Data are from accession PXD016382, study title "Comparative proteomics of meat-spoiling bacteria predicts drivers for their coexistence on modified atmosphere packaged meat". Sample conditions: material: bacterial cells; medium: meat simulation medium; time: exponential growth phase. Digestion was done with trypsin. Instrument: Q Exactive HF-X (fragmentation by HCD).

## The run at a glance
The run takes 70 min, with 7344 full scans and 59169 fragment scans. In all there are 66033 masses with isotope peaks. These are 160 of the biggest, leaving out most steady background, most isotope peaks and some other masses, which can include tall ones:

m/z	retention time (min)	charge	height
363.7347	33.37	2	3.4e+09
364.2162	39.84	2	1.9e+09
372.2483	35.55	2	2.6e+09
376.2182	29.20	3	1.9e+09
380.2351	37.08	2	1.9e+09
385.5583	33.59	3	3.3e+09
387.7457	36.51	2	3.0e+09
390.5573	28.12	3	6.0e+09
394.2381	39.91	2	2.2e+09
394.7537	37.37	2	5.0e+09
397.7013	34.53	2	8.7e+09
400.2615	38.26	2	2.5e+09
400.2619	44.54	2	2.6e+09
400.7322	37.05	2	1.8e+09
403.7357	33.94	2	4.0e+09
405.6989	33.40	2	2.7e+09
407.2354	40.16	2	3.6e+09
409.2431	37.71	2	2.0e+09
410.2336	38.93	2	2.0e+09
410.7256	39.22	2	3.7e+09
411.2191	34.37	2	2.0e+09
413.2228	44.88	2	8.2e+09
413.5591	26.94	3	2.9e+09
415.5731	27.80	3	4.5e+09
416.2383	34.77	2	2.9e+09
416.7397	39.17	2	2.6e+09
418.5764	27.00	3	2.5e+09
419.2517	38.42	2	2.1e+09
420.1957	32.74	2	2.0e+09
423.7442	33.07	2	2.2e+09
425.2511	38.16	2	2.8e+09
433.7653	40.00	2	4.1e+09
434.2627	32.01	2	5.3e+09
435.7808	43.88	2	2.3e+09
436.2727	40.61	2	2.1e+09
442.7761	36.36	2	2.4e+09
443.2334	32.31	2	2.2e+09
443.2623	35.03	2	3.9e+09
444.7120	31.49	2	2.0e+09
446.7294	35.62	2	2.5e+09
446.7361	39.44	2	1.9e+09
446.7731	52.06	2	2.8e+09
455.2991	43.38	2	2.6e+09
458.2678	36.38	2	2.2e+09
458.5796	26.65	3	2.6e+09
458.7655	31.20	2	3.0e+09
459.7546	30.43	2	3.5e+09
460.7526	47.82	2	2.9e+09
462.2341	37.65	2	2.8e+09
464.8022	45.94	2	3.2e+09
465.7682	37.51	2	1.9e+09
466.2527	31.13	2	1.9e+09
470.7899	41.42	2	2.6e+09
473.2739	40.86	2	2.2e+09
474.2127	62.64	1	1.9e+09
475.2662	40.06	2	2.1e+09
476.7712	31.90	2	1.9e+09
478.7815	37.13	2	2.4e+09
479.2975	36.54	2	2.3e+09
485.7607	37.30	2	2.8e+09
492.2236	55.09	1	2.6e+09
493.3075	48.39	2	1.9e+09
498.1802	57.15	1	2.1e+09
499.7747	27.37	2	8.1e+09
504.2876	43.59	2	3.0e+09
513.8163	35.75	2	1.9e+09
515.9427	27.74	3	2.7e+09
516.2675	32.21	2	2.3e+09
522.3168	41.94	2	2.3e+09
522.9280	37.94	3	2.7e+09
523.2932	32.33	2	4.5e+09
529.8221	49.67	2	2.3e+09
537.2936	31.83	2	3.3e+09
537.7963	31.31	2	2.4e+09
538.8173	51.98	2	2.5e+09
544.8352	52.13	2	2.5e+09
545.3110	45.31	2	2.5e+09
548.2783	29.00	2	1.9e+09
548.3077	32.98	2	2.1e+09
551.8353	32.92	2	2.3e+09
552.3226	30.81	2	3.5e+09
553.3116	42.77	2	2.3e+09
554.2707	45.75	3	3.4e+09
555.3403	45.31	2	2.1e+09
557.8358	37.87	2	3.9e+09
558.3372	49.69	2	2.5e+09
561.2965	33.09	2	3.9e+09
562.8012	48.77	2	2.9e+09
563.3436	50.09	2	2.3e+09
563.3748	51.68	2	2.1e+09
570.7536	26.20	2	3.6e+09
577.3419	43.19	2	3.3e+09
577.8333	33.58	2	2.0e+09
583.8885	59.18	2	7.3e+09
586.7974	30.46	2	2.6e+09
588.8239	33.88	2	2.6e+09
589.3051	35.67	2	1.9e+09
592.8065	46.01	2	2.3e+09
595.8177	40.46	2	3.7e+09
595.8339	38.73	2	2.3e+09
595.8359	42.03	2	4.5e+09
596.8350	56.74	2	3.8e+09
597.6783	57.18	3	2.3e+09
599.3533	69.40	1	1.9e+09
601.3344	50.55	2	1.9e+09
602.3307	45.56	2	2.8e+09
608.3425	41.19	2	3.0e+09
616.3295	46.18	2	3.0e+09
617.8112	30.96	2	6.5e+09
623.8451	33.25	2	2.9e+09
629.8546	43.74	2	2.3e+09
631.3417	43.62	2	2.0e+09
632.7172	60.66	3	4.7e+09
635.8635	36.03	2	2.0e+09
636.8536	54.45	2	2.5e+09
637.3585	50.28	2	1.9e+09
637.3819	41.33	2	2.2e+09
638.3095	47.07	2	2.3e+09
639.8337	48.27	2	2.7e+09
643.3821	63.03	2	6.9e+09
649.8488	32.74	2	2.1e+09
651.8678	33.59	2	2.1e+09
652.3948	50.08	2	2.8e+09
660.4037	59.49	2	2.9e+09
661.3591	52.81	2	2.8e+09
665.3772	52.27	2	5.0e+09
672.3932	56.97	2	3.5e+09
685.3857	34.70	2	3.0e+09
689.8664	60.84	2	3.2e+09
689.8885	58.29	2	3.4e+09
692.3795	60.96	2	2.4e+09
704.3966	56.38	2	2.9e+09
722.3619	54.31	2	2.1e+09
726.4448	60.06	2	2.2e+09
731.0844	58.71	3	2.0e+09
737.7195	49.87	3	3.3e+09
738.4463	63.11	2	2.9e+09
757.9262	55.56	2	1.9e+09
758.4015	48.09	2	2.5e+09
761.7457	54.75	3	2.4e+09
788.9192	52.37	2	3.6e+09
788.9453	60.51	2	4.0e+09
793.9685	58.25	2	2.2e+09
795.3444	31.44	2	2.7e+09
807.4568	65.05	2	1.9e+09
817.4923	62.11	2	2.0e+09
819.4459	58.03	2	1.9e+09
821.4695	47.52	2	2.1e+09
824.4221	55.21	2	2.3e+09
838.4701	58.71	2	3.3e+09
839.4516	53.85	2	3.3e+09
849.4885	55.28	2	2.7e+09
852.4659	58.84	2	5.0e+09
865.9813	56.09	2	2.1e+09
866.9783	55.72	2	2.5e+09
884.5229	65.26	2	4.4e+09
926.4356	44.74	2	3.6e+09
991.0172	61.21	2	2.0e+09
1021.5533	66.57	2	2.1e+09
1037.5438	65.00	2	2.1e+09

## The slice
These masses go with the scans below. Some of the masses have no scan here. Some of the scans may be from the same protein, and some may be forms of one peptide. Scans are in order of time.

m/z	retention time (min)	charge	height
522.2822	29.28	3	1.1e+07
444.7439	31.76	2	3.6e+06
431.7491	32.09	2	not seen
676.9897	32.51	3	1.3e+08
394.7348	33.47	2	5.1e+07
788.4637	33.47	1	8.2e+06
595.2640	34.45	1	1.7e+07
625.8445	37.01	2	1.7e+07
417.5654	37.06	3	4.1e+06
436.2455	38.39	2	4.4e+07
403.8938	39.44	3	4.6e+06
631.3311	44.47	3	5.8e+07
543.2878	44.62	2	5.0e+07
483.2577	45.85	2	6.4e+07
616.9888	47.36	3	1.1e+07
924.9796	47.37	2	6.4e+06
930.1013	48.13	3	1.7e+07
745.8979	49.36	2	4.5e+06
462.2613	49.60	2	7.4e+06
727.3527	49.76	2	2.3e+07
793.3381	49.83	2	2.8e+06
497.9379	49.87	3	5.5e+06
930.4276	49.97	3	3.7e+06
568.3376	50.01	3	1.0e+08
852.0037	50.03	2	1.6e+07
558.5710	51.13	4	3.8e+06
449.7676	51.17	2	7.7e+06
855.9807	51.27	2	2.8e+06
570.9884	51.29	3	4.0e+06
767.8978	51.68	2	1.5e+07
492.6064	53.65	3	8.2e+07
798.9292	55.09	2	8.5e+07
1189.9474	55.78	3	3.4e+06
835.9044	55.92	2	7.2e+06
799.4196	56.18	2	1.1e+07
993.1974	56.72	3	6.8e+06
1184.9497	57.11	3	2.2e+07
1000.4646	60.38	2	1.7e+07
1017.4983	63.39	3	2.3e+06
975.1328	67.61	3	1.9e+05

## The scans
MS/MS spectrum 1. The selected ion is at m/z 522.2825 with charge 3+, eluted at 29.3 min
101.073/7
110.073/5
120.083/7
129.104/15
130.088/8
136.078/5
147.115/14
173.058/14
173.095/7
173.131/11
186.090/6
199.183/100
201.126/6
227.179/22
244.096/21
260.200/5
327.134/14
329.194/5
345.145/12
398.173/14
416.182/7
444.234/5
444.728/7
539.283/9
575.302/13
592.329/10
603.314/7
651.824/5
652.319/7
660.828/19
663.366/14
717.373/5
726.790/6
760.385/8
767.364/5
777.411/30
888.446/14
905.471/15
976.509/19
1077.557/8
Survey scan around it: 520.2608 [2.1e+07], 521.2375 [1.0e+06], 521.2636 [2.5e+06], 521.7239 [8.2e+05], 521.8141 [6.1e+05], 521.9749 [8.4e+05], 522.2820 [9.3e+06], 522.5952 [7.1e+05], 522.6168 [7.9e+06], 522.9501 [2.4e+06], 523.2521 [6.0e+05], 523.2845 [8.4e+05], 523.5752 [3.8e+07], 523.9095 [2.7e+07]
Top candidate: none found

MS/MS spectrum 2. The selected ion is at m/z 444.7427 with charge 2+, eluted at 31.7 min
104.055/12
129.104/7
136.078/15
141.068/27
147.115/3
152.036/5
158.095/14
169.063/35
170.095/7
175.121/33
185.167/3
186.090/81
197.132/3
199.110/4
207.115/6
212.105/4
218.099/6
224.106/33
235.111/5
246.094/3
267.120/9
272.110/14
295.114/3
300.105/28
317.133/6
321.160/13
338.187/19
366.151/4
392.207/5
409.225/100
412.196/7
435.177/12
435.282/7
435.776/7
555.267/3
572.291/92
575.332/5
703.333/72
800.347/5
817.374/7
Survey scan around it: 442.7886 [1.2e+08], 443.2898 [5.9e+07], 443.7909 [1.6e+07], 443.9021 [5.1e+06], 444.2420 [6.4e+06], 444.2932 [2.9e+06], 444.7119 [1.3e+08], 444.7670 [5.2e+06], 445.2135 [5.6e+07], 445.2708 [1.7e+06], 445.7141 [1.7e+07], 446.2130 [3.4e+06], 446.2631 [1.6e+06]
Top candidate: no peptide assigned

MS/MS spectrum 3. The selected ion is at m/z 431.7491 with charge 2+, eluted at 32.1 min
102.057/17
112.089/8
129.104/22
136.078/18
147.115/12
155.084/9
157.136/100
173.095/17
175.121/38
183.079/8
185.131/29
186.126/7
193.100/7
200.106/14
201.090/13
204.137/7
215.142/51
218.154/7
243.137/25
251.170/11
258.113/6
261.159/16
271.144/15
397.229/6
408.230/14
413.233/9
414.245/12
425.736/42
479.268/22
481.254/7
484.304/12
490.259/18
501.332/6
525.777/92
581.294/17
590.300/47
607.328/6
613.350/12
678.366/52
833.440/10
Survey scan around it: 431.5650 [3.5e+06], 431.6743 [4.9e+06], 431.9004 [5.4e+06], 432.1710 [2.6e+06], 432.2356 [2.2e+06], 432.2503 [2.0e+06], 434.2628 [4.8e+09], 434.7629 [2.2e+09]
Top candidate: AIAQAFNK [99%]
Peak assignments: 129.104: y1-H2O, 147.115: y1, 157.136: a2, 185.131: b2, 261.159: y2, 271.144: int AQA, 408.230: y3, 479.268: y4, 590.300: y5-NH3, 607.328: y5, 678.366: y6

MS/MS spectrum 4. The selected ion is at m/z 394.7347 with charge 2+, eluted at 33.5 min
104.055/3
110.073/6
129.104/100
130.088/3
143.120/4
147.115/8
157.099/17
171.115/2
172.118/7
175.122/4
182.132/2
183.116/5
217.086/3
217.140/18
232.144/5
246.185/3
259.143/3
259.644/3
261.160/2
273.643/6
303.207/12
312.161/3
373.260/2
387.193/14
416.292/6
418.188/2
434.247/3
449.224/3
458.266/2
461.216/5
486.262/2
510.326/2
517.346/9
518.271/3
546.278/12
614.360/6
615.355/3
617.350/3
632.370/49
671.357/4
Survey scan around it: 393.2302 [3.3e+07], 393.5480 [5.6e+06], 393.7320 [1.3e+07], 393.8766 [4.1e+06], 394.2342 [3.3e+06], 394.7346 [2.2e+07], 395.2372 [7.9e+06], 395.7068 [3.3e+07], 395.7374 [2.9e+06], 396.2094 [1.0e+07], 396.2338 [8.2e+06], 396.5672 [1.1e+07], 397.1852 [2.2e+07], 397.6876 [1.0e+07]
Top candidate: GVDTLGVK [99%]
Peak assignments: 129.104: a2, 130.088: y1-NH3, 143.120: int LG-CO, 147.115: y1, 157.099: b2, 171.115: int LG, 217.086: int DT, 246.185: y2, 303.207: y3, 387.193: int DTLG, 416.292: y4, 458.266: a5, 486.262: b5, 517.346: y5, 614.360: y6-H2O, 632.370: y6

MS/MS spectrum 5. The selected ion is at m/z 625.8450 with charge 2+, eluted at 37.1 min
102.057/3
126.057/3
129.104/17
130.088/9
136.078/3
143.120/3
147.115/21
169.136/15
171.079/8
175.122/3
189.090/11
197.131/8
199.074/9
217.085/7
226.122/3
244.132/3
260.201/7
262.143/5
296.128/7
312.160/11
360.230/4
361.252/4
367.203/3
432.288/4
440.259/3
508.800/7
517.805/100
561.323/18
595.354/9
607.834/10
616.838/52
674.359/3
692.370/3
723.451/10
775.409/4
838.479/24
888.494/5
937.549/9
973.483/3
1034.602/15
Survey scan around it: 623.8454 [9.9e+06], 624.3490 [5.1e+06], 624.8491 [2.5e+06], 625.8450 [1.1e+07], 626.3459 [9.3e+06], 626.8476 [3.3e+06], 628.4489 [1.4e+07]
Top candidate: ESPVDKYATLK [99%]
Peak assignments: 102.057: a1, 129.104: y1-H2O, 130.088: y1-NH3, 136.078: immonium Y, 147.115: y1, 169.136: int PV-CO, 189.090: a2, 197.131: int PV, 199.074: b2-H2O, 217.085: b2, 244.132: int DK, 260.201: y2, 296.128: b3-H2O, 312.160: int PVD, 361.252: y3, 432.288: y4, 440.259: int PVDK, 508.800: y9-H2O^2, 517.805: y9^2, 561.323: y10^2, 595.354: y5, 616.838: prec-H2O^2, 674.359: int PVDKYA, 723.451: y6, 838.479: y7, 937.549: y8, 973.483: b9-H2O, 1034.602: y9

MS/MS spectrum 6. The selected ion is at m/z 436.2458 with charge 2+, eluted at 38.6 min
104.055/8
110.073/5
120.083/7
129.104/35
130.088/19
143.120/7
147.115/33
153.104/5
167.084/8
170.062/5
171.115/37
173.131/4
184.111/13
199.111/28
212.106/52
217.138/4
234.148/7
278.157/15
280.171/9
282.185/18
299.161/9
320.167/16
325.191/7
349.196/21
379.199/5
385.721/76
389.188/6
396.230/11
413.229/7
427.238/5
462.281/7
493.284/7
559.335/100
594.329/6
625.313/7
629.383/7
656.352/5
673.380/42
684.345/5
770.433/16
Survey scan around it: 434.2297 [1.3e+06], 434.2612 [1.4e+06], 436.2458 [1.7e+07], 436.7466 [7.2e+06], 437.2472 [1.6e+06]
Top candidate: TPNPLAMK [99%]
Peak assignments: 104.055: immonium M, 129.104: y1-H2O, 130.088: y1-NH3, 147.115: y1, 171.115: a2, 184.111: int PN-CO, 199.111: b2, 212.106: int PN, 278.157: y2, 280.171: y5^2, 282.185: int PLA, 325.191: int NPL, 349.196: y3, 385.721: y7^2, 396.230: int NPLA, 413.229: int PLAM, 427.238: prec-H2O^2, 462.281: y4, 493.284: int PNPLA, 559.335: y5, 594.329: b6, 656.352: y6-NH3, 673.380: y6, 770.433: y7

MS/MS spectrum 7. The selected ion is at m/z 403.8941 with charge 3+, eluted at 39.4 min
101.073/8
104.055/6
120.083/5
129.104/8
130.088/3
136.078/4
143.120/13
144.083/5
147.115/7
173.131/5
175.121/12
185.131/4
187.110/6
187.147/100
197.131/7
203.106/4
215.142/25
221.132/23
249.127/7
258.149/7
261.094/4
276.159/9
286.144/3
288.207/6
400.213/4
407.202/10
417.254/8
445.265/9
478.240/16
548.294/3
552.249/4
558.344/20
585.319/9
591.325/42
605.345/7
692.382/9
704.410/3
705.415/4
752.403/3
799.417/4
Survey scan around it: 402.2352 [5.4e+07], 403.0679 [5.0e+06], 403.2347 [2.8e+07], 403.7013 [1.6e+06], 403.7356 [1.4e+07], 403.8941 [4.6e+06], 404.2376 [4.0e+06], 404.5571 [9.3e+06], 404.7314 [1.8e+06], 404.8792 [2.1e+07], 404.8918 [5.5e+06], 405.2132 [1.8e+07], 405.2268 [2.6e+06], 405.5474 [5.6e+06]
Top candidate: no reliable match

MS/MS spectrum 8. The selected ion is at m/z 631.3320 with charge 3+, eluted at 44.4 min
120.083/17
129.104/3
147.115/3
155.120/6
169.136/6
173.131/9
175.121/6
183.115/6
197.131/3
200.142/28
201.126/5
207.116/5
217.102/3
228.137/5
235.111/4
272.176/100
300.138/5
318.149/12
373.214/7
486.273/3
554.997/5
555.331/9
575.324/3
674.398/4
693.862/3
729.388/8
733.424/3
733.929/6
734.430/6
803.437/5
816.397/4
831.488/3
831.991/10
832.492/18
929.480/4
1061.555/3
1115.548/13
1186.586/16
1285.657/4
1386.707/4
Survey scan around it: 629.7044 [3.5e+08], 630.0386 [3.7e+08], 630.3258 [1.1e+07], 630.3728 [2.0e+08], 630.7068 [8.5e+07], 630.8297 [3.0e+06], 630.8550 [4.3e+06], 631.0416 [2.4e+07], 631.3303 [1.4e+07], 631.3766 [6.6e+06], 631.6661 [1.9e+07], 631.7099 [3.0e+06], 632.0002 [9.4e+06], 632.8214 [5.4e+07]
Top candidate: FSTVAGELGSADTLRDPR [60%]
Peak assignments: 120.083: immonium F, 173.131: int TV-CO, 175.121: y1, 183.115: int TV-H2O, 201.126: int TV, 207.116: a2, 217.102: b2-H2O, 228.137: int VAG, 235.111: b2, 272.176: y2, 318.149: b3-H2O, 486.273: int DTLR, 693.862: y13^2, 729.388: y14^2, 1386.707: y13

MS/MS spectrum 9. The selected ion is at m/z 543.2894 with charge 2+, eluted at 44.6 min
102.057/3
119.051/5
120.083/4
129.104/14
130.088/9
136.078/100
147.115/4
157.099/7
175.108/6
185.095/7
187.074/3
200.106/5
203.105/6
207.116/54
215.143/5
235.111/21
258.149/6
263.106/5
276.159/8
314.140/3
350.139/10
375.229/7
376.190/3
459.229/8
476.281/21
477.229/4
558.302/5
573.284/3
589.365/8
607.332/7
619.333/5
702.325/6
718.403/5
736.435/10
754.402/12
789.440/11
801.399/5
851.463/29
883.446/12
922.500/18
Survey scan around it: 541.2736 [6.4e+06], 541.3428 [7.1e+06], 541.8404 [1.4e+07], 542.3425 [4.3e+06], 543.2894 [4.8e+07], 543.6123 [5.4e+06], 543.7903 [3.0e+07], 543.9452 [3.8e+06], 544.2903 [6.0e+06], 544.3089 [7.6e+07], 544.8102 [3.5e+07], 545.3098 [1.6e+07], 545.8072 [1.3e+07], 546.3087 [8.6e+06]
Top candidate: YADFITVEK [99%]
Peak assignments: 102.057: immonium E, 120.083: immonium F, 129.104: y1-H2O, 130.088: y1-NH3, 136.078: immonium Y, 147.115: y1, 187.074: int AD, 207.116: a2, 215.143: int IT, 235.111: b2, 258.149: y2-H2O, 263.106: int DF, 276.159: y2, 350.139: b3, 375.229: y3, 376.190: int DFI, 476.281: y4, 589.365: y5, 736.435: y6, 851.463: y7, 922.500: y8

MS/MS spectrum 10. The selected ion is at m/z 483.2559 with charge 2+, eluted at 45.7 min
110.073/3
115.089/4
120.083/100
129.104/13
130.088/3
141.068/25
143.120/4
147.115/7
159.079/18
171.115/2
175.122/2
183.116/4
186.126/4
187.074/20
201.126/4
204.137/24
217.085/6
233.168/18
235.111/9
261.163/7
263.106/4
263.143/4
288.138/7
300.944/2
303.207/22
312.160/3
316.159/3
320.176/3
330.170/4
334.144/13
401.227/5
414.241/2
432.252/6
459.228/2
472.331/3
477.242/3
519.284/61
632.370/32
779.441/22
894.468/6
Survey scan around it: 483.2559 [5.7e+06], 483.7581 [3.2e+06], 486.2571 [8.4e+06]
Top candidate: ADFLSEVGK [99%]
Peak assignments: 120.083: immonium F, 129.104: y1-H2O, 130.088: y1-NH3, 147.115: y1, 159.079: a2, 183.116: int LS-H2O, 186.126: y2-H2O, 187.074: b2, 201.126: int LS, 204.137: y2, 217.085: int SE, 233.168: int FL-CO, 235.111: int DF-CO, 261.163: int FL, 263.106: int DF, 303.207: y3, 312.160: int LSE-H2O, 330.170: int LSE, 334.144: b3, 414.241: y4-H2O, 432.252: y4, 477.242: int FLSE, 519.284: y5, 632.370: y6, 779.441: y7, 894.468: y8

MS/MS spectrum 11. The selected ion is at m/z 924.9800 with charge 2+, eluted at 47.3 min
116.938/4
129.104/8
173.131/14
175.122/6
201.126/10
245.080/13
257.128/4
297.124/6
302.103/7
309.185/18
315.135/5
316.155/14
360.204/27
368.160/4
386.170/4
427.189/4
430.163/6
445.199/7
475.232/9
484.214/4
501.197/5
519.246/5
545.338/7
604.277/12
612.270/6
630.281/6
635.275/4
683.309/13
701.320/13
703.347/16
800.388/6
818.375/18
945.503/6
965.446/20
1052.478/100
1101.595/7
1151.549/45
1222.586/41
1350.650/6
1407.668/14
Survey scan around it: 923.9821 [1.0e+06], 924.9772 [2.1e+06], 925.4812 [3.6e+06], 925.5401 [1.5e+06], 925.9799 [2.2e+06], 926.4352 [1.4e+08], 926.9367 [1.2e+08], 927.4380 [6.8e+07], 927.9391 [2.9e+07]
Top candidate: DDKFELGVAAEEPTISK [90%]
Peak assignments: 129.104: y1-H2O, 545.338: y5, 635.275: b5, 945.503: y9, 1101.595: y11

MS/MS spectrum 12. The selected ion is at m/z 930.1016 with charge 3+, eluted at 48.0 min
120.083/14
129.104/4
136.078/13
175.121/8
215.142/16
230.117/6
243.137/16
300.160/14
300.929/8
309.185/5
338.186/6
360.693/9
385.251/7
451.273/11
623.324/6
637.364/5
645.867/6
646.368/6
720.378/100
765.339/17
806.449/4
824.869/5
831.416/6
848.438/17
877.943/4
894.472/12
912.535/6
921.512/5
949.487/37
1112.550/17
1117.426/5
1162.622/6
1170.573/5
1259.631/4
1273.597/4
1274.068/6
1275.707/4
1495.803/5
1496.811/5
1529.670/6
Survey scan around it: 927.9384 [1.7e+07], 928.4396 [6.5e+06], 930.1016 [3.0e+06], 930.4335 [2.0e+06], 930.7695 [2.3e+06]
Top candidate: IEGIAGNHSYQEDDFYTQPGDLYR [99%]
Peak assignments: 120.083: immonium F, 136.078: immonium Y, 175.121: y1, 215.142: a2, 230.117: int TQ, 243.137: b2, 300.160: b3, 338.186: y2, 360.693: y6^2, 451.273: y3, 623.324: y5, 720.378: y6, 765.339: b14^2, 831.416: y7-NH3, 848.438: y7, 949.487: y8, 1112.550: y9, 1170.573: b11, 1259.631: y10, 1529.670: b14

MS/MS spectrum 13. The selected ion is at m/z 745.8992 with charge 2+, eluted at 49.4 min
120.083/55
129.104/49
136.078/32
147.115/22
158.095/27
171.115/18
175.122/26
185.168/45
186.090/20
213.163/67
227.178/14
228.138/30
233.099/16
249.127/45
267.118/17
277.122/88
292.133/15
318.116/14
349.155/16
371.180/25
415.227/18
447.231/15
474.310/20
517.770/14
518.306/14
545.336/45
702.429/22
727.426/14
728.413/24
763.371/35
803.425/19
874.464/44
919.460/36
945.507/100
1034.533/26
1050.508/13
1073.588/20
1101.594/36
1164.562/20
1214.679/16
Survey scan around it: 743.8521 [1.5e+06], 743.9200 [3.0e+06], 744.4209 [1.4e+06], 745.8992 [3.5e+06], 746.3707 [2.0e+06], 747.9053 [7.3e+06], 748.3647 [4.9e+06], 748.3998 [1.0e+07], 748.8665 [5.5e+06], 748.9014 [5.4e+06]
Compared with scan 11, this peptide measures about 358.16 Da lighter. Recurring here: scan 11's y5, y9 and y11.
Top candidate: FELGVAAEEPTISK [99%]
Peak assignments: 120.083: immonium F, 129.104: y1-H2O, 147.115: y1, 171.115: int LG, 228.138: int GVA, 249.127: a2, 277.122: b2, 447.231: b4, 545.336: y5, 803.425: y7, 874.464: y8, 945.507: y9, 1101.594: y11, 1214.679: y12

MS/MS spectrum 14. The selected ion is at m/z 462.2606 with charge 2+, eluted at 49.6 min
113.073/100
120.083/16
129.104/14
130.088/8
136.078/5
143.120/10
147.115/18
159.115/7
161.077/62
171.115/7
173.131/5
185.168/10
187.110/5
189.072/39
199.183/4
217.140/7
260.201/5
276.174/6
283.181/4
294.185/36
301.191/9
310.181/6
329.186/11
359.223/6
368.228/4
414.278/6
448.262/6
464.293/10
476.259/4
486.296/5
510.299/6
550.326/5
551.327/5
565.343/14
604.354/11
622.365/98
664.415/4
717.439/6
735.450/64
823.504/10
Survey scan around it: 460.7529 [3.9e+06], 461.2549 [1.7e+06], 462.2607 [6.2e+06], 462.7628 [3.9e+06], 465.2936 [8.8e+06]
Top candidate: GMIGTGIFK [99%]
Peak assignments: 120.083: immonium F, 129.104: y1-H2O, 130.088: y1-NH3, 143.120: int IG-CO, 147.115: y1, 161.077: a2, 171.115: int IG, 189.072: b2, 276.174: y2-H2O, 294.185: y2, 329.186: int IGTG, 359.223: y7-H2O^2, 368.228: y7^2, 464.293: y4, 565.343: y5, 604.354: y6-H2O, 622.365: y6, 717.439: y7-H2O, 735.450: y7

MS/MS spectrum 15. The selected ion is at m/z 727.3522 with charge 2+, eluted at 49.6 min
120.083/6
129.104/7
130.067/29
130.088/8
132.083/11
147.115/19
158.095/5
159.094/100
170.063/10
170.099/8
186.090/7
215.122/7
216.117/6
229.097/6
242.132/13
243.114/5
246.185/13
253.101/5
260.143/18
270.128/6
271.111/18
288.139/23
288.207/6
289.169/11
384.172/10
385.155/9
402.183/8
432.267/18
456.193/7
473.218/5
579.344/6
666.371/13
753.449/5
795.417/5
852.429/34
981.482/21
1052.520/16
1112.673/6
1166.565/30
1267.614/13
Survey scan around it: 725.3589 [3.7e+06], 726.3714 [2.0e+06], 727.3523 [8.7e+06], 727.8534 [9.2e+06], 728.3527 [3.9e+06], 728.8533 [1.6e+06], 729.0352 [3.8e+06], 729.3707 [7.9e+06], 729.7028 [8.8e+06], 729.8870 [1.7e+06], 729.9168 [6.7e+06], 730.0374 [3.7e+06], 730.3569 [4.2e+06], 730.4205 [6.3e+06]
Top candidate: WTNAEGESFWVK [99%]
Peak assignments: 120.083: immonium F, 129.104: y1-H2O, 130.088: y1-NH3, 147.115: y1, 158.095: int NA-CO, 159.094: immonium W, 186.090: int NA, 246.185: y2, 260.143: a2, 270.128: b2-H2O, 288.139: b2, 384.172: b3-H2O, 385.155: b3-NH3, 402.183: b3, 432.267: y3, 456.193: b4-NH3, 473.218: b4, 666.371: y5, 795.417: y6, 981.482: y8, 1052.520: y9, 1166.565: y10, 1267.614: y11

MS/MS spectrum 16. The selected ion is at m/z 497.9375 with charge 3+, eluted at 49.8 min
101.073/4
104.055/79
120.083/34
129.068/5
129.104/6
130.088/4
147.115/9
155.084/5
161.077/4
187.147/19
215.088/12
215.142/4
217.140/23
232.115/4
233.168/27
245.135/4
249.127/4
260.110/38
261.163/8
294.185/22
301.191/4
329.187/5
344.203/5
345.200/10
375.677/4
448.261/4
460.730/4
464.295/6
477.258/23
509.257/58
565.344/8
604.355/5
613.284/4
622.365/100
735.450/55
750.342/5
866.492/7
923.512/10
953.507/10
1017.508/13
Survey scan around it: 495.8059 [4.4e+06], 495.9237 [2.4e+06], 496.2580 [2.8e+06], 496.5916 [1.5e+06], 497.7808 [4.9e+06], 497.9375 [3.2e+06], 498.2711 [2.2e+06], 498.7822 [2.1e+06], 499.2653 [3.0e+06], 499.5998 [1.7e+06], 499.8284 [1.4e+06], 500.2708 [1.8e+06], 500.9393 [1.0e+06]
Top candidate: LFTIPGLHQM[Oxidation]YR [90%]
Peak assignments: 101.073: immonium Q, 104.055: immonium M, 120.083: immonium F, 233.168: a2, 261.163: b2, 344.203: b3-H2O, 375.677: y5^2, 460.730: y7^2, 477.258: y8-CH4SO^2, 509.257: y8^2, 613.284: y4, 750.342: y5, 953.507: y8-CH4SO, 1017.508: y8

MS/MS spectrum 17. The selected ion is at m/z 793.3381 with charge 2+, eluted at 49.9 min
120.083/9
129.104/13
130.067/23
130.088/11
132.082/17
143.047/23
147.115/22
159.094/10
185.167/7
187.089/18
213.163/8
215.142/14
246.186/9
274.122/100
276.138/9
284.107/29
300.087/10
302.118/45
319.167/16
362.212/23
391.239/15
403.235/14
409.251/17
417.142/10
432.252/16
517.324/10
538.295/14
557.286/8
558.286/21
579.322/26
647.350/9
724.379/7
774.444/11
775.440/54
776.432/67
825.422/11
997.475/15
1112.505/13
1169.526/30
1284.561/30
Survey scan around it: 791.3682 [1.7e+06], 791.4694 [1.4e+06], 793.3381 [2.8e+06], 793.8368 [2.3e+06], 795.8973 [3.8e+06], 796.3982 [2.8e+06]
Top candidate: DWDGN[Deamidated]GDTWEYVK [99%]
Peak assignments: 129.104: y1-H2O, 130.088: y1-NH3, 147.115: y1, 159.094: immonium W, 246.186: y2, 274.122: a2, 284.107: b2-H2O, 302.118: b2, 391.239: y3-H2O, 409.251: y3, 417.142: b3, 538.295: y4, 724.379: y5, 825.422: y6, 997.475: y8, 1112.505: y9, 1169.526: y10, 1284.561: y11

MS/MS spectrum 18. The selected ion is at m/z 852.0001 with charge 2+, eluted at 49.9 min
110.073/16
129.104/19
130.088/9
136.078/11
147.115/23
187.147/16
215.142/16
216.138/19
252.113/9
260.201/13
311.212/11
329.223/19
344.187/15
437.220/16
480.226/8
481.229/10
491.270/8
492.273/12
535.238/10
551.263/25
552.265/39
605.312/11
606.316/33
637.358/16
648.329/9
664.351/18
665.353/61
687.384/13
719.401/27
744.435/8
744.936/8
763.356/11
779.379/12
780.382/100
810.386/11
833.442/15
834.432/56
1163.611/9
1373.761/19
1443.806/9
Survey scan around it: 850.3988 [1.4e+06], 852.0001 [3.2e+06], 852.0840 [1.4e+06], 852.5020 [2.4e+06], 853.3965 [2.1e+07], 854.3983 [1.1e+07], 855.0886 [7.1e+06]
Top candidate: SKLPIYQQIQNEIK selected as M+1 [85%]
Peak assignments: 129.104: y1-H2O, 130.088: y1-NH3, 136.078: immonium Y, 147.115: y1, 216.138: b2, 260.201: y2, 311.212: b3-H2O, 329.223: b3, 492.273: y8-NH3^2, 687.384: y11^2, 744.435: y6, 1373.761: y11

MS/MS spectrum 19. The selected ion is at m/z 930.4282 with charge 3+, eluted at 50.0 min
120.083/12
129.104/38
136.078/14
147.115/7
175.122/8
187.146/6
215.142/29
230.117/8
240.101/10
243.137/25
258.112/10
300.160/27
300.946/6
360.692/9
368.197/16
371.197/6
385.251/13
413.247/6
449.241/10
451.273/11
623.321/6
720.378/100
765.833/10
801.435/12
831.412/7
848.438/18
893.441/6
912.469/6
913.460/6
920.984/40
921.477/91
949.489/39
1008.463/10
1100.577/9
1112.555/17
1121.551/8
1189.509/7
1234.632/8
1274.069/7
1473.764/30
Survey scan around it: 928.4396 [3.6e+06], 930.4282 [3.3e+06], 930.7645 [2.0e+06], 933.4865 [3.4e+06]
Relative to scan 12, this peptide measures about 0.98 Da heavier. Recurring here: scan 12's y1, y3, y5, y6, y6^2, y7, y8 and y9. Moved by the same mass, divided by the ion's charge: that scan's b14^2 to 765.833.
Top candidate: IEGIAGN[Deamidated]HSYQEDDFYTQPGDLYR [70%] / IEGIAGNHSYQ[Deamidated]EDDFYTQPGDLYR [5%]
Peak assignments (top candidate): 120.083: immonium F, 136.078: immonium Y, 175.122: y1, 215.142: a2, 230.117: int TQ, 240.101: int QE-H2O, 243.137: b2, 258.112: int QE, 300.160: b3, 360.692: y6^2, 371.197: int EGIA, 385.251: a4, 413.247: b4, 451.273: y3, 623.321: y5, 720.378: y6, 765.833: b14^2, 831.412: y7-NH3, 848.438: y7, 949.489: y8, 1112.555: y9, 1274.069: y22^2

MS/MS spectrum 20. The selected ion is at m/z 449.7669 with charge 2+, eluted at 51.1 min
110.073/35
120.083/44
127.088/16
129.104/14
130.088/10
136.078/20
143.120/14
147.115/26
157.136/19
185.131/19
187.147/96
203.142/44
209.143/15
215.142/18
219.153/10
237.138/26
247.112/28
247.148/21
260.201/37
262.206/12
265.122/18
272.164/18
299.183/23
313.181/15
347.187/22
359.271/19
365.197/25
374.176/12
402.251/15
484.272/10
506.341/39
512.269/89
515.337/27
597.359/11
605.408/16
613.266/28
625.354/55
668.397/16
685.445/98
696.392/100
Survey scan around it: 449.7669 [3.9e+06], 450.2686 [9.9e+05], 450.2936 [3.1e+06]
Top candidate: HVQFIALA [98%]
Peak assignments: 110.073: immonium H, 120.083: immonium F, 185.131: y2-H2O, 203.142: y2, 209.143: a2, 237.138: b2, 313.181: b5^2, 347.187: b3-H2O, 365.197: b3, 484.272: a4, 512.269: b4, 597.359: a5, 625.354: b5, 668.397: a6, 696.392: b6

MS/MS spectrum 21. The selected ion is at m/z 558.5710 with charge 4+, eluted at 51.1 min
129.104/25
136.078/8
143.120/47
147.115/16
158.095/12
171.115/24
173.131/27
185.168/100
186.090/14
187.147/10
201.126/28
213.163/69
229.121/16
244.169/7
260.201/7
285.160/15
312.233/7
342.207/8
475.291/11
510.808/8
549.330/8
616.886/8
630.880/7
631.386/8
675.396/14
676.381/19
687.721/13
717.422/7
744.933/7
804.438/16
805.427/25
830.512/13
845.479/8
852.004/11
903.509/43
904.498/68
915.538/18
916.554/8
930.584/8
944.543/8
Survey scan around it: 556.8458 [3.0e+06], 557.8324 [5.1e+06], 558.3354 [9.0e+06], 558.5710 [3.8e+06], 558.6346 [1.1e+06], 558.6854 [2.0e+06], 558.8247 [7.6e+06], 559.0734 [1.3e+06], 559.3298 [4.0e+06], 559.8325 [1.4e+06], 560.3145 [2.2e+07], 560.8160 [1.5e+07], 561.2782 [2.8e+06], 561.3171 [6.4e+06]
Top candidate: AVDDKTLEVQLERPITYIK [90%]
Peak assignments: 129.104: y1-H2O, 136.078: immonium Y, 143.120: a2, 147.115: y1, 171.115: b2, 260.201: y2, 342.207: int LEV, 630.880: y10^2, 631.386: y10^2 isotope, 687.721: y17^3, 717.422: y6-NH3, 744.933: y12^2, 845.479: b15-H2O^2, 852.004: y14^2

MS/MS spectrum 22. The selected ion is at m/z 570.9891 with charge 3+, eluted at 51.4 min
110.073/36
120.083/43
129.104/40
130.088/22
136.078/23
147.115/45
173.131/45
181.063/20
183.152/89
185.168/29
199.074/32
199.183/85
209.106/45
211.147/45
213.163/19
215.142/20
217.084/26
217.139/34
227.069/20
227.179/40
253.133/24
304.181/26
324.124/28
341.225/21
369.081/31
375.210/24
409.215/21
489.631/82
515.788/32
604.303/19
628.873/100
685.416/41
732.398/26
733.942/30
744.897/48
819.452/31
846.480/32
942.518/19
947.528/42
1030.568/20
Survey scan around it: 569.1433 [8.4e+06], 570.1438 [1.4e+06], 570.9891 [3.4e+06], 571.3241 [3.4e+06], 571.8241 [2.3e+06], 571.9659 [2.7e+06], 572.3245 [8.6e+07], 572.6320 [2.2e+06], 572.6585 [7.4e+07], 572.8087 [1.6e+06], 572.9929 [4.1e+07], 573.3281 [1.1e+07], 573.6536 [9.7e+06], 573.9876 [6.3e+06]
Top candidate: EDPIILNALKDENVK [99%]
Peak assignments: 129.104: y1-H2O, 130.088: y1-NH3, 147.115: y1, 217.084: a2, 227.069: b2-H2O, 324.124: b3-H2O, 341.225: int ILN, 489.631: y13^3, 515.788: y9^2, 604.303: y5, 628.873: y11^2, 685.416: y12^2, 732.398: y6, 733.942: y13^2, 1030.568: y9

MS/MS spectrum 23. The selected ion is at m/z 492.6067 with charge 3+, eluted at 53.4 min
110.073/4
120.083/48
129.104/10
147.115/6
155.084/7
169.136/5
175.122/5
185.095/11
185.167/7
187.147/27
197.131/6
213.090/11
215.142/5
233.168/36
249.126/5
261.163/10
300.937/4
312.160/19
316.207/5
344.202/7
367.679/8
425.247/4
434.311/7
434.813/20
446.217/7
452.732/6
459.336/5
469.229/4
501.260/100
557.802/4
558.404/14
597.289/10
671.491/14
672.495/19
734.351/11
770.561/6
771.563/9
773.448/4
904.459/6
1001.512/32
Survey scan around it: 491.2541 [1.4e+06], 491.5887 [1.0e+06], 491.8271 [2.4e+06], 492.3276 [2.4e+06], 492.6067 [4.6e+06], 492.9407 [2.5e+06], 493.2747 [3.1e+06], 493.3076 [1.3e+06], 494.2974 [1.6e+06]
Compared with scan 16, the neutral mass is about 15.99 Da lighter. The peaks in common include that scan's b2. Moved by the same mass, divided by the ion's charge: that scan's y4 to 597.289, y5 to 734.351, y5^2 to 367.679, y7^2 to 452.732, y8 to 1001.512.
Top candidate: LFTIPGLHQMYR [99%]
Peak assignments: 110.073: immonium H, 120.083: immonium F, 155.084: int PG, 175.122: y1, 187.147: int TI-CO, 197.131: int TI-H2O, 215.142: int TI, 233.168: a2, 249.126: int FT, 261.163: b2, 344.202: b3-H2O, 367.679: y5^2, 452.732: y7^2, 469.229: y3, 501.260: y8^2, 557.802: y9^2, 597.289: y4, 734.351: y5, 904.459: y7, 1001.512: y8

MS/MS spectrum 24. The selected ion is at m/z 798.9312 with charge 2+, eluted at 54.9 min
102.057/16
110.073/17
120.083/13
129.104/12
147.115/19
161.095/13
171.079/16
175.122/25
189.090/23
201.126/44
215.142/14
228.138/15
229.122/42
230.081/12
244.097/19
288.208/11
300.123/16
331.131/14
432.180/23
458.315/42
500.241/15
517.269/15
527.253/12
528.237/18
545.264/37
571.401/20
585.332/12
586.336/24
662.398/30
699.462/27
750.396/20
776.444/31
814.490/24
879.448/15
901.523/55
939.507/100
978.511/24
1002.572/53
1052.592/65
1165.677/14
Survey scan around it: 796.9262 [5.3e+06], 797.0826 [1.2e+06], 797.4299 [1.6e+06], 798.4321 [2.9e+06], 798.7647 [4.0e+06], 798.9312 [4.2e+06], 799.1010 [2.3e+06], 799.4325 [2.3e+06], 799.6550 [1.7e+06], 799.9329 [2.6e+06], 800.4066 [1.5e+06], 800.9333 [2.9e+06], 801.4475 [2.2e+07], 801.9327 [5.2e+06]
Top candidate: TSENLIYNGPFTLK [99%]
Peak assignments: 102.057: immonium E, 120.083: immonium F, 129.104: y1-H2O, 147.115: y1, 161.095: a2, 171.079: b2-H2O, 189.090: b2, 215.142: int TL, 228.138: int NL, 244.097: int EN, 300.123: b3-H2O, 331.131: int SEN, 432.180: b4, 517.269: a5, 527.253: b5-H2O, 528.237: b5-NH3, 545.264: b5, 662.398: y6, 776.444: y7, 939.507: y8, 1052.592: y9, 1165.677: y10
Further peaks fit a co-eluting peptide: VETNAIHNVLDNATSDQLGLIR, charge 3, m/z 798.43; its peaks: 175.122: y1, 229.122: b2, 288.208: y2, 458.315: y4, 571.401: y5, 699.462: y6, 814.490: y7, 879.448: b8, 901.523: y8, 978.511: b9, 1002.572: y9

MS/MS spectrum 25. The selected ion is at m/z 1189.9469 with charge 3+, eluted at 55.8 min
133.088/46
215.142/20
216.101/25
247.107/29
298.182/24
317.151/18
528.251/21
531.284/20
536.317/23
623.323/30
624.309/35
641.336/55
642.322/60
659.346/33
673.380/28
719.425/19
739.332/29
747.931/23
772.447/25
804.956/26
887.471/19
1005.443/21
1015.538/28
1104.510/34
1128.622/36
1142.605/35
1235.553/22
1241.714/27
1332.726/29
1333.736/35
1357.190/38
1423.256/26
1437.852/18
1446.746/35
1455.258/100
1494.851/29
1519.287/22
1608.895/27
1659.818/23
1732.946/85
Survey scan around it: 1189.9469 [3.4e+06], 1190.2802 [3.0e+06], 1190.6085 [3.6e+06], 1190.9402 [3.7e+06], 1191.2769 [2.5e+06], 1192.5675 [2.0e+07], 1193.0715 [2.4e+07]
Top candidate: LTTNTGAPVGDNQNTM[Oxidation]TAGVNGPVLLQDVHFIEK [90%]
Peak assignments: 215.142: b2, 216.101: int TN, 298.182: b3-H2O, 317.151: int TTN, 531.284: b5, 536.317: y4, 641.336: b7-H2O, 642.322: b7-NH3, 659.346: b7, 673.380: y5, 719.425: y12^2, 747.931: y13^2, 772.447: y6, 804.956: y14^2, 887.471: y7, 1015.538: y8, 1128.622: y9, 1241.714: y10, 1357.190: y25^2, 1423.256: y27-CH4SO^2, 1437.852: y12, 1446.746: y27-NH3^2, 1455.258: y27^2, 1494.851: y13, 1519.287: y29^2, 1608.895: y14

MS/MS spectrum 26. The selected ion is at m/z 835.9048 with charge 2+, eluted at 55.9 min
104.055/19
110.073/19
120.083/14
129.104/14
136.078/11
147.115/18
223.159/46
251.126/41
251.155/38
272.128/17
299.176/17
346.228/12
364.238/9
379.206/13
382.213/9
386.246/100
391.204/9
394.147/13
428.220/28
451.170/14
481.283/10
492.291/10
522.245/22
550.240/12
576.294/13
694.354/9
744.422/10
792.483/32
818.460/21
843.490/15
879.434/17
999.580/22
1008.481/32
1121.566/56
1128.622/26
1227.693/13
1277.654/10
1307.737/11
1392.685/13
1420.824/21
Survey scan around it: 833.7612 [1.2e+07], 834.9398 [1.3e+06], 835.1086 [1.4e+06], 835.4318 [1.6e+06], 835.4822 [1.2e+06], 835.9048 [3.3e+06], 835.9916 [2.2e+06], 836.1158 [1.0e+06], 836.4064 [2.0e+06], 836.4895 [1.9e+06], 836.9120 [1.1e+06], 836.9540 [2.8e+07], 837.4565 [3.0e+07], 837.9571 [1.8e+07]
Top candidate: MFDGVIENASDIMTK [99%]
Peak assignments: 104.055: immonium M, 120.083: immonium F, 129.104: y1-H2O, 147.115: y1, 251.126: a2, 272.128: int DGV, 379.206: y3, 394.147: b3, 428.220: int IENA, 451.170: b4, 492.291: y4, 522.245: a5, 550.240: b5, 694.354: y6, 879.434: y8, 1008.481: y9, 1121.566: y10, 1277.654: y12, 1392.685: y13

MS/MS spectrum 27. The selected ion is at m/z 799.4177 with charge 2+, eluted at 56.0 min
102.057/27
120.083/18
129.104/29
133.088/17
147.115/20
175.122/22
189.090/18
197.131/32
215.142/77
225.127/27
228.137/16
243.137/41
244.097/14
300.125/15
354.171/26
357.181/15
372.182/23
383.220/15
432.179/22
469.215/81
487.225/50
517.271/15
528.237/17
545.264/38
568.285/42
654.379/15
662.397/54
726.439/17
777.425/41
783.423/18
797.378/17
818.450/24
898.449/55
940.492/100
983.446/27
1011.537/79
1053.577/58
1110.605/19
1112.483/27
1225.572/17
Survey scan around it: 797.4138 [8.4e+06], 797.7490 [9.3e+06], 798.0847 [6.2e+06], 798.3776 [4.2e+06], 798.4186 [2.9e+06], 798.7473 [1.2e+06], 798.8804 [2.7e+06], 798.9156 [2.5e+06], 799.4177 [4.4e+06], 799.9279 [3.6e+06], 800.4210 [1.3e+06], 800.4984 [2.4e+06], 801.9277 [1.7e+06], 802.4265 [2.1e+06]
Relative to scan 24, the neutral mass is about 0.97 Da heavier. Shared peaks include that scan's b2, b4, b5, y1 and y6. Moved by the same mass: that scan's y7 to 777.425, y8 to 940.492, y9 to 1053.577.
Top candidate: TSENLIYN[Deamidated]GPFTLK [99%]
Peak assignments: 102.057: immonium E, 120.083: immonium F, 129.104: y1-H2O, 147.115: y1, 189.090: b2, 300.125: b3-H2O, 357.181: int ENL, 432.179: b4, 517.271: a5, 528.237: b5-NH3, 545.264: b5, 662.397: y6, 777.425: y7, 940.492: y8, 1053.577: y9

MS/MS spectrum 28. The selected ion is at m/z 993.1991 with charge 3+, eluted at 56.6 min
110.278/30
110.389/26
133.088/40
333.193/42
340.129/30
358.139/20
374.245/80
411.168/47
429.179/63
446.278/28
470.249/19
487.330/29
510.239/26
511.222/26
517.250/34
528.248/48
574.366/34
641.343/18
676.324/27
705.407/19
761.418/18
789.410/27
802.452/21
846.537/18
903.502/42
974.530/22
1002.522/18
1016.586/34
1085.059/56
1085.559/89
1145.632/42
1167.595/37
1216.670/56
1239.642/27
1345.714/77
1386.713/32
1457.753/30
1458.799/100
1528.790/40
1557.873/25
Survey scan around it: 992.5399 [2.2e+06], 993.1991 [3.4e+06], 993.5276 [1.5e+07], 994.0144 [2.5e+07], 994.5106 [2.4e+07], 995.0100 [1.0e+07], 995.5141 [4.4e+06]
Top candidate: none found

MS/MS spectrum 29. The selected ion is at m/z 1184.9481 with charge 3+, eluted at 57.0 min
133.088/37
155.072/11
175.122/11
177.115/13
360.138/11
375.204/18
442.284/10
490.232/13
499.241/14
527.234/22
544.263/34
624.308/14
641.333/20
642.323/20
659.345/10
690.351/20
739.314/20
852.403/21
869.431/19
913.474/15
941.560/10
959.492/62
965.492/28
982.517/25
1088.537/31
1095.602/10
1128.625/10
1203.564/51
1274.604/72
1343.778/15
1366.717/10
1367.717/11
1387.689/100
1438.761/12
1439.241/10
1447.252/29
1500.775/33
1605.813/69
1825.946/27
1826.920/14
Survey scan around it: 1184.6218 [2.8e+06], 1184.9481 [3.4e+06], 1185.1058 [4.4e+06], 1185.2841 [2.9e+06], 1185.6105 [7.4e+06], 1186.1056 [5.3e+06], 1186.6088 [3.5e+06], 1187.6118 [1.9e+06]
Top candidate: LTTNTGAPVGDNQNTMTAGVNGPVLLQDVHFIEK selected as M+1 [35%] / LTTNTGAPVGDNQNTMTAGVN[Deamidated]GPVLLQDVHFIEK [5%]
Peak assignments (top candidate): 641.333: b7-H2O, 659.345: b7, 1128.625: y9, 1447.252: y27^2

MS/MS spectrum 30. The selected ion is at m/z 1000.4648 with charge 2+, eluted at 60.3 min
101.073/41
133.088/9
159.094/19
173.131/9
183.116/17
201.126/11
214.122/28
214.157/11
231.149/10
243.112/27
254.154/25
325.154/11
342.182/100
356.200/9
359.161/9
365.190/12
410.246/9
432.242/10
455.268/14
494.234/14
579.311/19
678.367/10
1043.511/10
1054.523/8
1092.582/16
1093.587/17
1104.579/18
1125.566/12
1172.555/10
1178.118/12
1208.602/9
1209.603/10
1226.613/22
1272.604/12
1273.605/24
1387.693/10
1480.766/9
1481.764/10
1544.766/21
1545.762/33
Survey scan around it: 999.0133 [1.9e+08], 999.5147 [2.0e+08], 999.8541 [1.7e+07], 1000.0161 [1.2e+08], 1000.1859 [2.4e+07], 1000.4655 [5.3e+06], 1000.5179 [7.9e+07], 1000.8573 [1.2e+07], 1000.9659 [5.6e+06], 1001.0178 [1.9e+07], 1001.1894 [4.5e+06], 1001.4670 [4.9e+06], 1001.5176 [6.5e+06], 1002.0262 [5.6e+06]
Top candidate: WSNGDDVTANDFVFAWR [90%]
Peak assignments: 159.094: immonium W, 432.242: y3, 579.311: y4, 1054.523: y8, 1125.566: y9, 1208.602: y10-H2O, 1209.603: y10-H2O isotope, 1226.613: y10
Further peaks fit a co-eluting peptide: VNQIGTLTETFDAIEM[Oxidation]AK, charge 2, m/z 999.01; its peaks: 214.122: b2, 342.182: b3, 365.190: y3, 455.268: b4, 494.234: y4

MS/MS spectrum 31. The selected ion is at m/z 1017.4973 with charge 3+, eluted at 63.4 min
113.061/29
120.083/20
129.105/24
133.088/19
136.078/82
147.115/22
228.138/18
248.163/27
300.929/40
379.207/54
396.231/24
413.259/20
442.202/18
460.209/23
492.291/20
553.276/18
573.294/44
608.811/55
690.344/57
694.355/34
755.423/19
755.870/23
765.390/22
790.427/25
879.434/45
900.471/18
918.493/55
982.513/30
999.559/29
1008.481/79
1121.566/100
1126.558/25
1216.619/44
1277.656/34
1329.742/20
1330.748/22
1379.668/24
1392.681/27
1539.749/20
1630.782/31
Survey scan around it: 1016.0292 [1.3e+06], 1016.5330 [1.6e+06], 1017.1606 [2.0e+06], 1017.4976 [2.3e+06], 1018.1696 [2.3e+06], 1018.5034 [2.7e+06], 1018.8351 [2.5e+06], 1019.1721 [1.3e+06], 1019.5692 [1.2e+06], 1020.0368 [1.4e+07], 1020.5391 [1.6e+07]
Top candidate: KAVNPDTGAQYAYMFDGVIENASDIMTK selected as M+1 [99%]
Peak assignments: 120.083: immonium F, 129.105: y1-H2O, 136.078: immonium Y, 147.115: y1, 248.163: y2, 379.207: y3, 396.231: b4-NH3, 413.259: b4, 442.202: int PDTGA, 492.291: y4, 573.294: b11^2, 608.811: b12^2, 690.344: b13^2, 694.355: y6, 755.870: b14^2, 765.390: y7, 879.434: y8, 982.513: b10, 1008.481: y9, 1121.566: y10, 1216.619: b12, 1277.656: y12, 1379.668: b13, 1392.681: y13, 1539.749: y14

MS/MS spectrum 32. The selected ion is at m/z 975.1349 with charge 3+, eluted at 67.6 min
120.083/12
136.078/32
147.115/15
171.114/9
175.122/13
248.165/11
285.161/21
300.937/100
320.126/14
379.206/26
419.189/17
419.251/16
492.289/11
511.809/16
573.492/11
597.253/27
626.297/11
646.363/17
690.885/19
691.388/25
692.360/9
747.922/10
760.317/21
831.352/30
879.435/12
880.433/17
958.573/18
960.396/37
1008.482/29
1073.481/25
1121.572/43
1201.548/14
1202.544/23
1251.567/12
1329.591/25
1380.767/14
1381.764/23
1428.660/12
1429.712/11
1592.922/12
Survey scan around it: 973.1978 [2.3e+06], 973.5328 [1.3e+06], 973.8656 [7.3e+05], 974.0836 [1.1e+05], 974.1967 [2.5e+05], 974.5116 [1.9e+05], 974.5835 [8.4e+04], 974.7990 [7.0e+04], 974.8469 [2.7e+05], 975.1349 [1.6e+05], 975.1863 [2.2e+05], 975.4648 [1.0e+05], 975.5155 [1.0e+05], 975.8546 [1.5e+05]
Top candidate: AVNPDTGAQYAYMFDGVIENASDIMTK selected as M+2 [90%]
Peak assignments: 120.083: immonium F, 136.078: immonium Y, 147.115: y1, 171.114: b2, 248.165: y2, 285.161: b3, 320.126: int FDG, 379.206: y3, 492.289: y4, 879.435: y8, 880.433: y8 isotope, 1008.482: y9, 1121.572: y10, 1251.567: b12

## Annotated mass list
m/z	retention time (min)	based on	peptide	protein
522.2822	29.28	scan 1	unassigned	-
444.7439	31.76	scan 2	unassigned	-
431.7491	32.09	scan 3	AIAQAFNK	Peptide ABC transporter substrate-binding protein (A0A1D2L0Z2)
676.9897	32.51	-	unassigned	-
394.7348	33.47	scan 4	GVDTLGVK	Peptide ABC transporter substrate-binding protein (A0A1D2L0Z2)
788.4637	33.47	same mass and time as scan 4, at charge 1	GVDTLGVK	Peptide ABC transporter substrate-binding protein (A0A1D2L0Z2)
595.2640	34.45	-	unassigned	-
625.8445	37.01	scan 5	ESPVDKYATLK	Catalase (A0A1D2LC32)
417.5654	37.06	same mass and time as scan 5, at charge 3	ESPVDKYATLK	Catalase (A0A1D2LC32)
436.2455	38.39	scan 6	TPNPLAMK	Putative N-terminal domain scaffold protein Nfu/NifU (A0A1D2LA25)
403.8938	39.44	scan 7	unassigned	-
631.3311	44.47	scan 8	FSTVAGELGSADTLRDPR (uncertain)	Catalase (A0A1D2LC32), if the peptide is right
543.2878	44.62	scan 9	YADFITVEK	Putative N-terminal domain scaffold protein Nfu/NifU (A0A1D2LA25)
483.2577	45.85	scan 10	ADFLSEVGK	Catalase (A0A1D2LC32)
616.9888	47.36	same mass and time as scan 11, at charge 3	DDKFELGVAAEEPTISK	Peptide ABC transporter substrate-binding protein (A0A1D2L0Z2)
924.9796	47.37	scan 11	DDKFELGVAAEEPTISK	Peptide ABC transporter substrate-binding protein (A0A1D2L0Z2)
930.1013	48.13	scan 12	IEGIAGNHSYQEDDFYTQPGDLYR	Catalase (A0A1D2LC32)
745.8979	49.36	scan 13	FELGVAAEEPTISK	Peptide ABC transporter substrate-binding protein (A0A1D2L0Z2)
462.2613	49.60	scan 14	GMIGTGIFK	Putative leucine permease (A0A2X0S0A2)
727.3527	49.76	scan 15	WTNAEGESFWVK	Catalase (A0A1D2LC32)
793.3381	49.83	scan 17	DWDGN[Deamidated]GDTWEYVK	Peptide ABC transporter substrate-binding protein (A0A1D2L0Z2)
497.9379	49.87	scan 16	LFTIPGLHQM[Oxidation]YR	Putative N-terminal domain scaffold protein Nfu/NifU (A0A1D2LA25)
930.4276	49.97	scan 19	IEGIAGN[Deamidated]HSYQEDDFYTQPGDLYR (uncertain)	Catalase (A0A1D2LC32), if the peptide is right
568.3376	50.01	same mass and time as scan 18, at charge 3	SKLPIYQQIQNEIK selected as M+1	GntR family transcriptional regulator (A0A1D2KX73)
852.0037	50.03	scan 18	SKLPIYQQIQNEIK selected as M+1	GntR family transcriptional regulator (A0A1D2KX73)
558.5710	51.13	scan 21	AVDDKTLEVQLERPITYIK	Peptide ABC transporter substrate-binding protein (A0A1D2L0Z2)
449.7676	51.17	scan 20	HVQFIALA	Putative leucine permease (A0A2X0S0A2)
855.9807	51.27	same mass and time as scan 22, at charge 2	EDPIILNALKDENVK	Putative membrane hydrolase (YfhP) (A0A2X0QKC4)
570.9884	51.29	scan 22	EDPIILNALKDENVK	Putative membrane hydrolase (YfhP) (A0A2X0QKC4)
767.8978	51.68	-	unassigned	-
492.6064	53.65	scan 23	LFTIPGLHQMYR	Putative N-terminal domain scaffold protein Nfu/NifU (A0A1D2LA25)
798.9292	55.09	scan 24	TSENLIYNGPFTLK	Peptide ABC transporter substrate-binding protein (A0A1D2L0Z2)
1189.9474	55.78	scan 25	LTTNTGAPVGDNQNTM[Oxidation]TAGVNGPVLLQDVHFIEK	Catalase (A0A1D2LC32)
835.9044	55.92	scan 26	MFDGVIENASDIMTK	Peptide ABC transporter substrate-binding protein (A0A1D2L0Z2)
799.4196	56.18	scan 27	TSENLIYN[Deamidated]GPFTLK	Peptide ABC transporter substrate-binding protein (A0A1D2L0Z2)
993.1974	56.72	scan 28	unassigned	-
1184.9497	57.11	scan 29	LTTNTGAPVGDNQNTMTAGVNGPVLLQDVHFIEK selected as M+1 (only a guess)	Catalase (A0A1D2LC32), if the peptide is right
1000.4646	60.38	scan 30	WSNGDDVTANDFVFAWR	Peptide ABC transporter substrate-binding protein (A0A1D2L0Z2)
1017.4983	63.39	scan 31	KAVNPDTGAQYAYMFDGVIENASDIMTK selected as M+1	Peptide ABC transporter substrate-binding protein (A0A1D2L0Z2)
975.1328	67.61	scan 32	AVNPDTGAQYAYMFDGVIENASDIMTK selected as M+2	Peptide ABC transporter substrate-binding protein (A0A1D2L0Z2)

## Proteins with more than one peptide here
- Scans 3, 4, 11, 13, 17, 21, 24, 26, 27, 30, 31 and 32: 11 peptides of Peptide ABC transporter substrate-binding protein (CNY62_04075, A0A1D2L0Z2). These scans cover residues 82-98, 113-157, 160-186, 212-238 and 324-331 of its 557 residues.
- Scans 5, 10, 12, 15 and 25: 5 peptides of Catalase (CNY62_08545, A0A1D2LC32). These scans cover residues 9-42, 79-87, 204-215 and 395-429 of its 486 residues. Scans 8, 19 and 29 may belong here too.
- Scans 6, 9, 16 and 23: 3 peptides of Putative N-terminal domain scaffold protein Nfu/NifU (BTBSAS_140016, A0A1D2LA25). These scans cover residues 9-16 and 46-66 of its 85 residues.
- Scans 14 and 20: 2 peptides of Putative leucine permease (BTBSAS_220019, A0A2X0S0A2). These scans cover residues 18-34 of its 450 residues.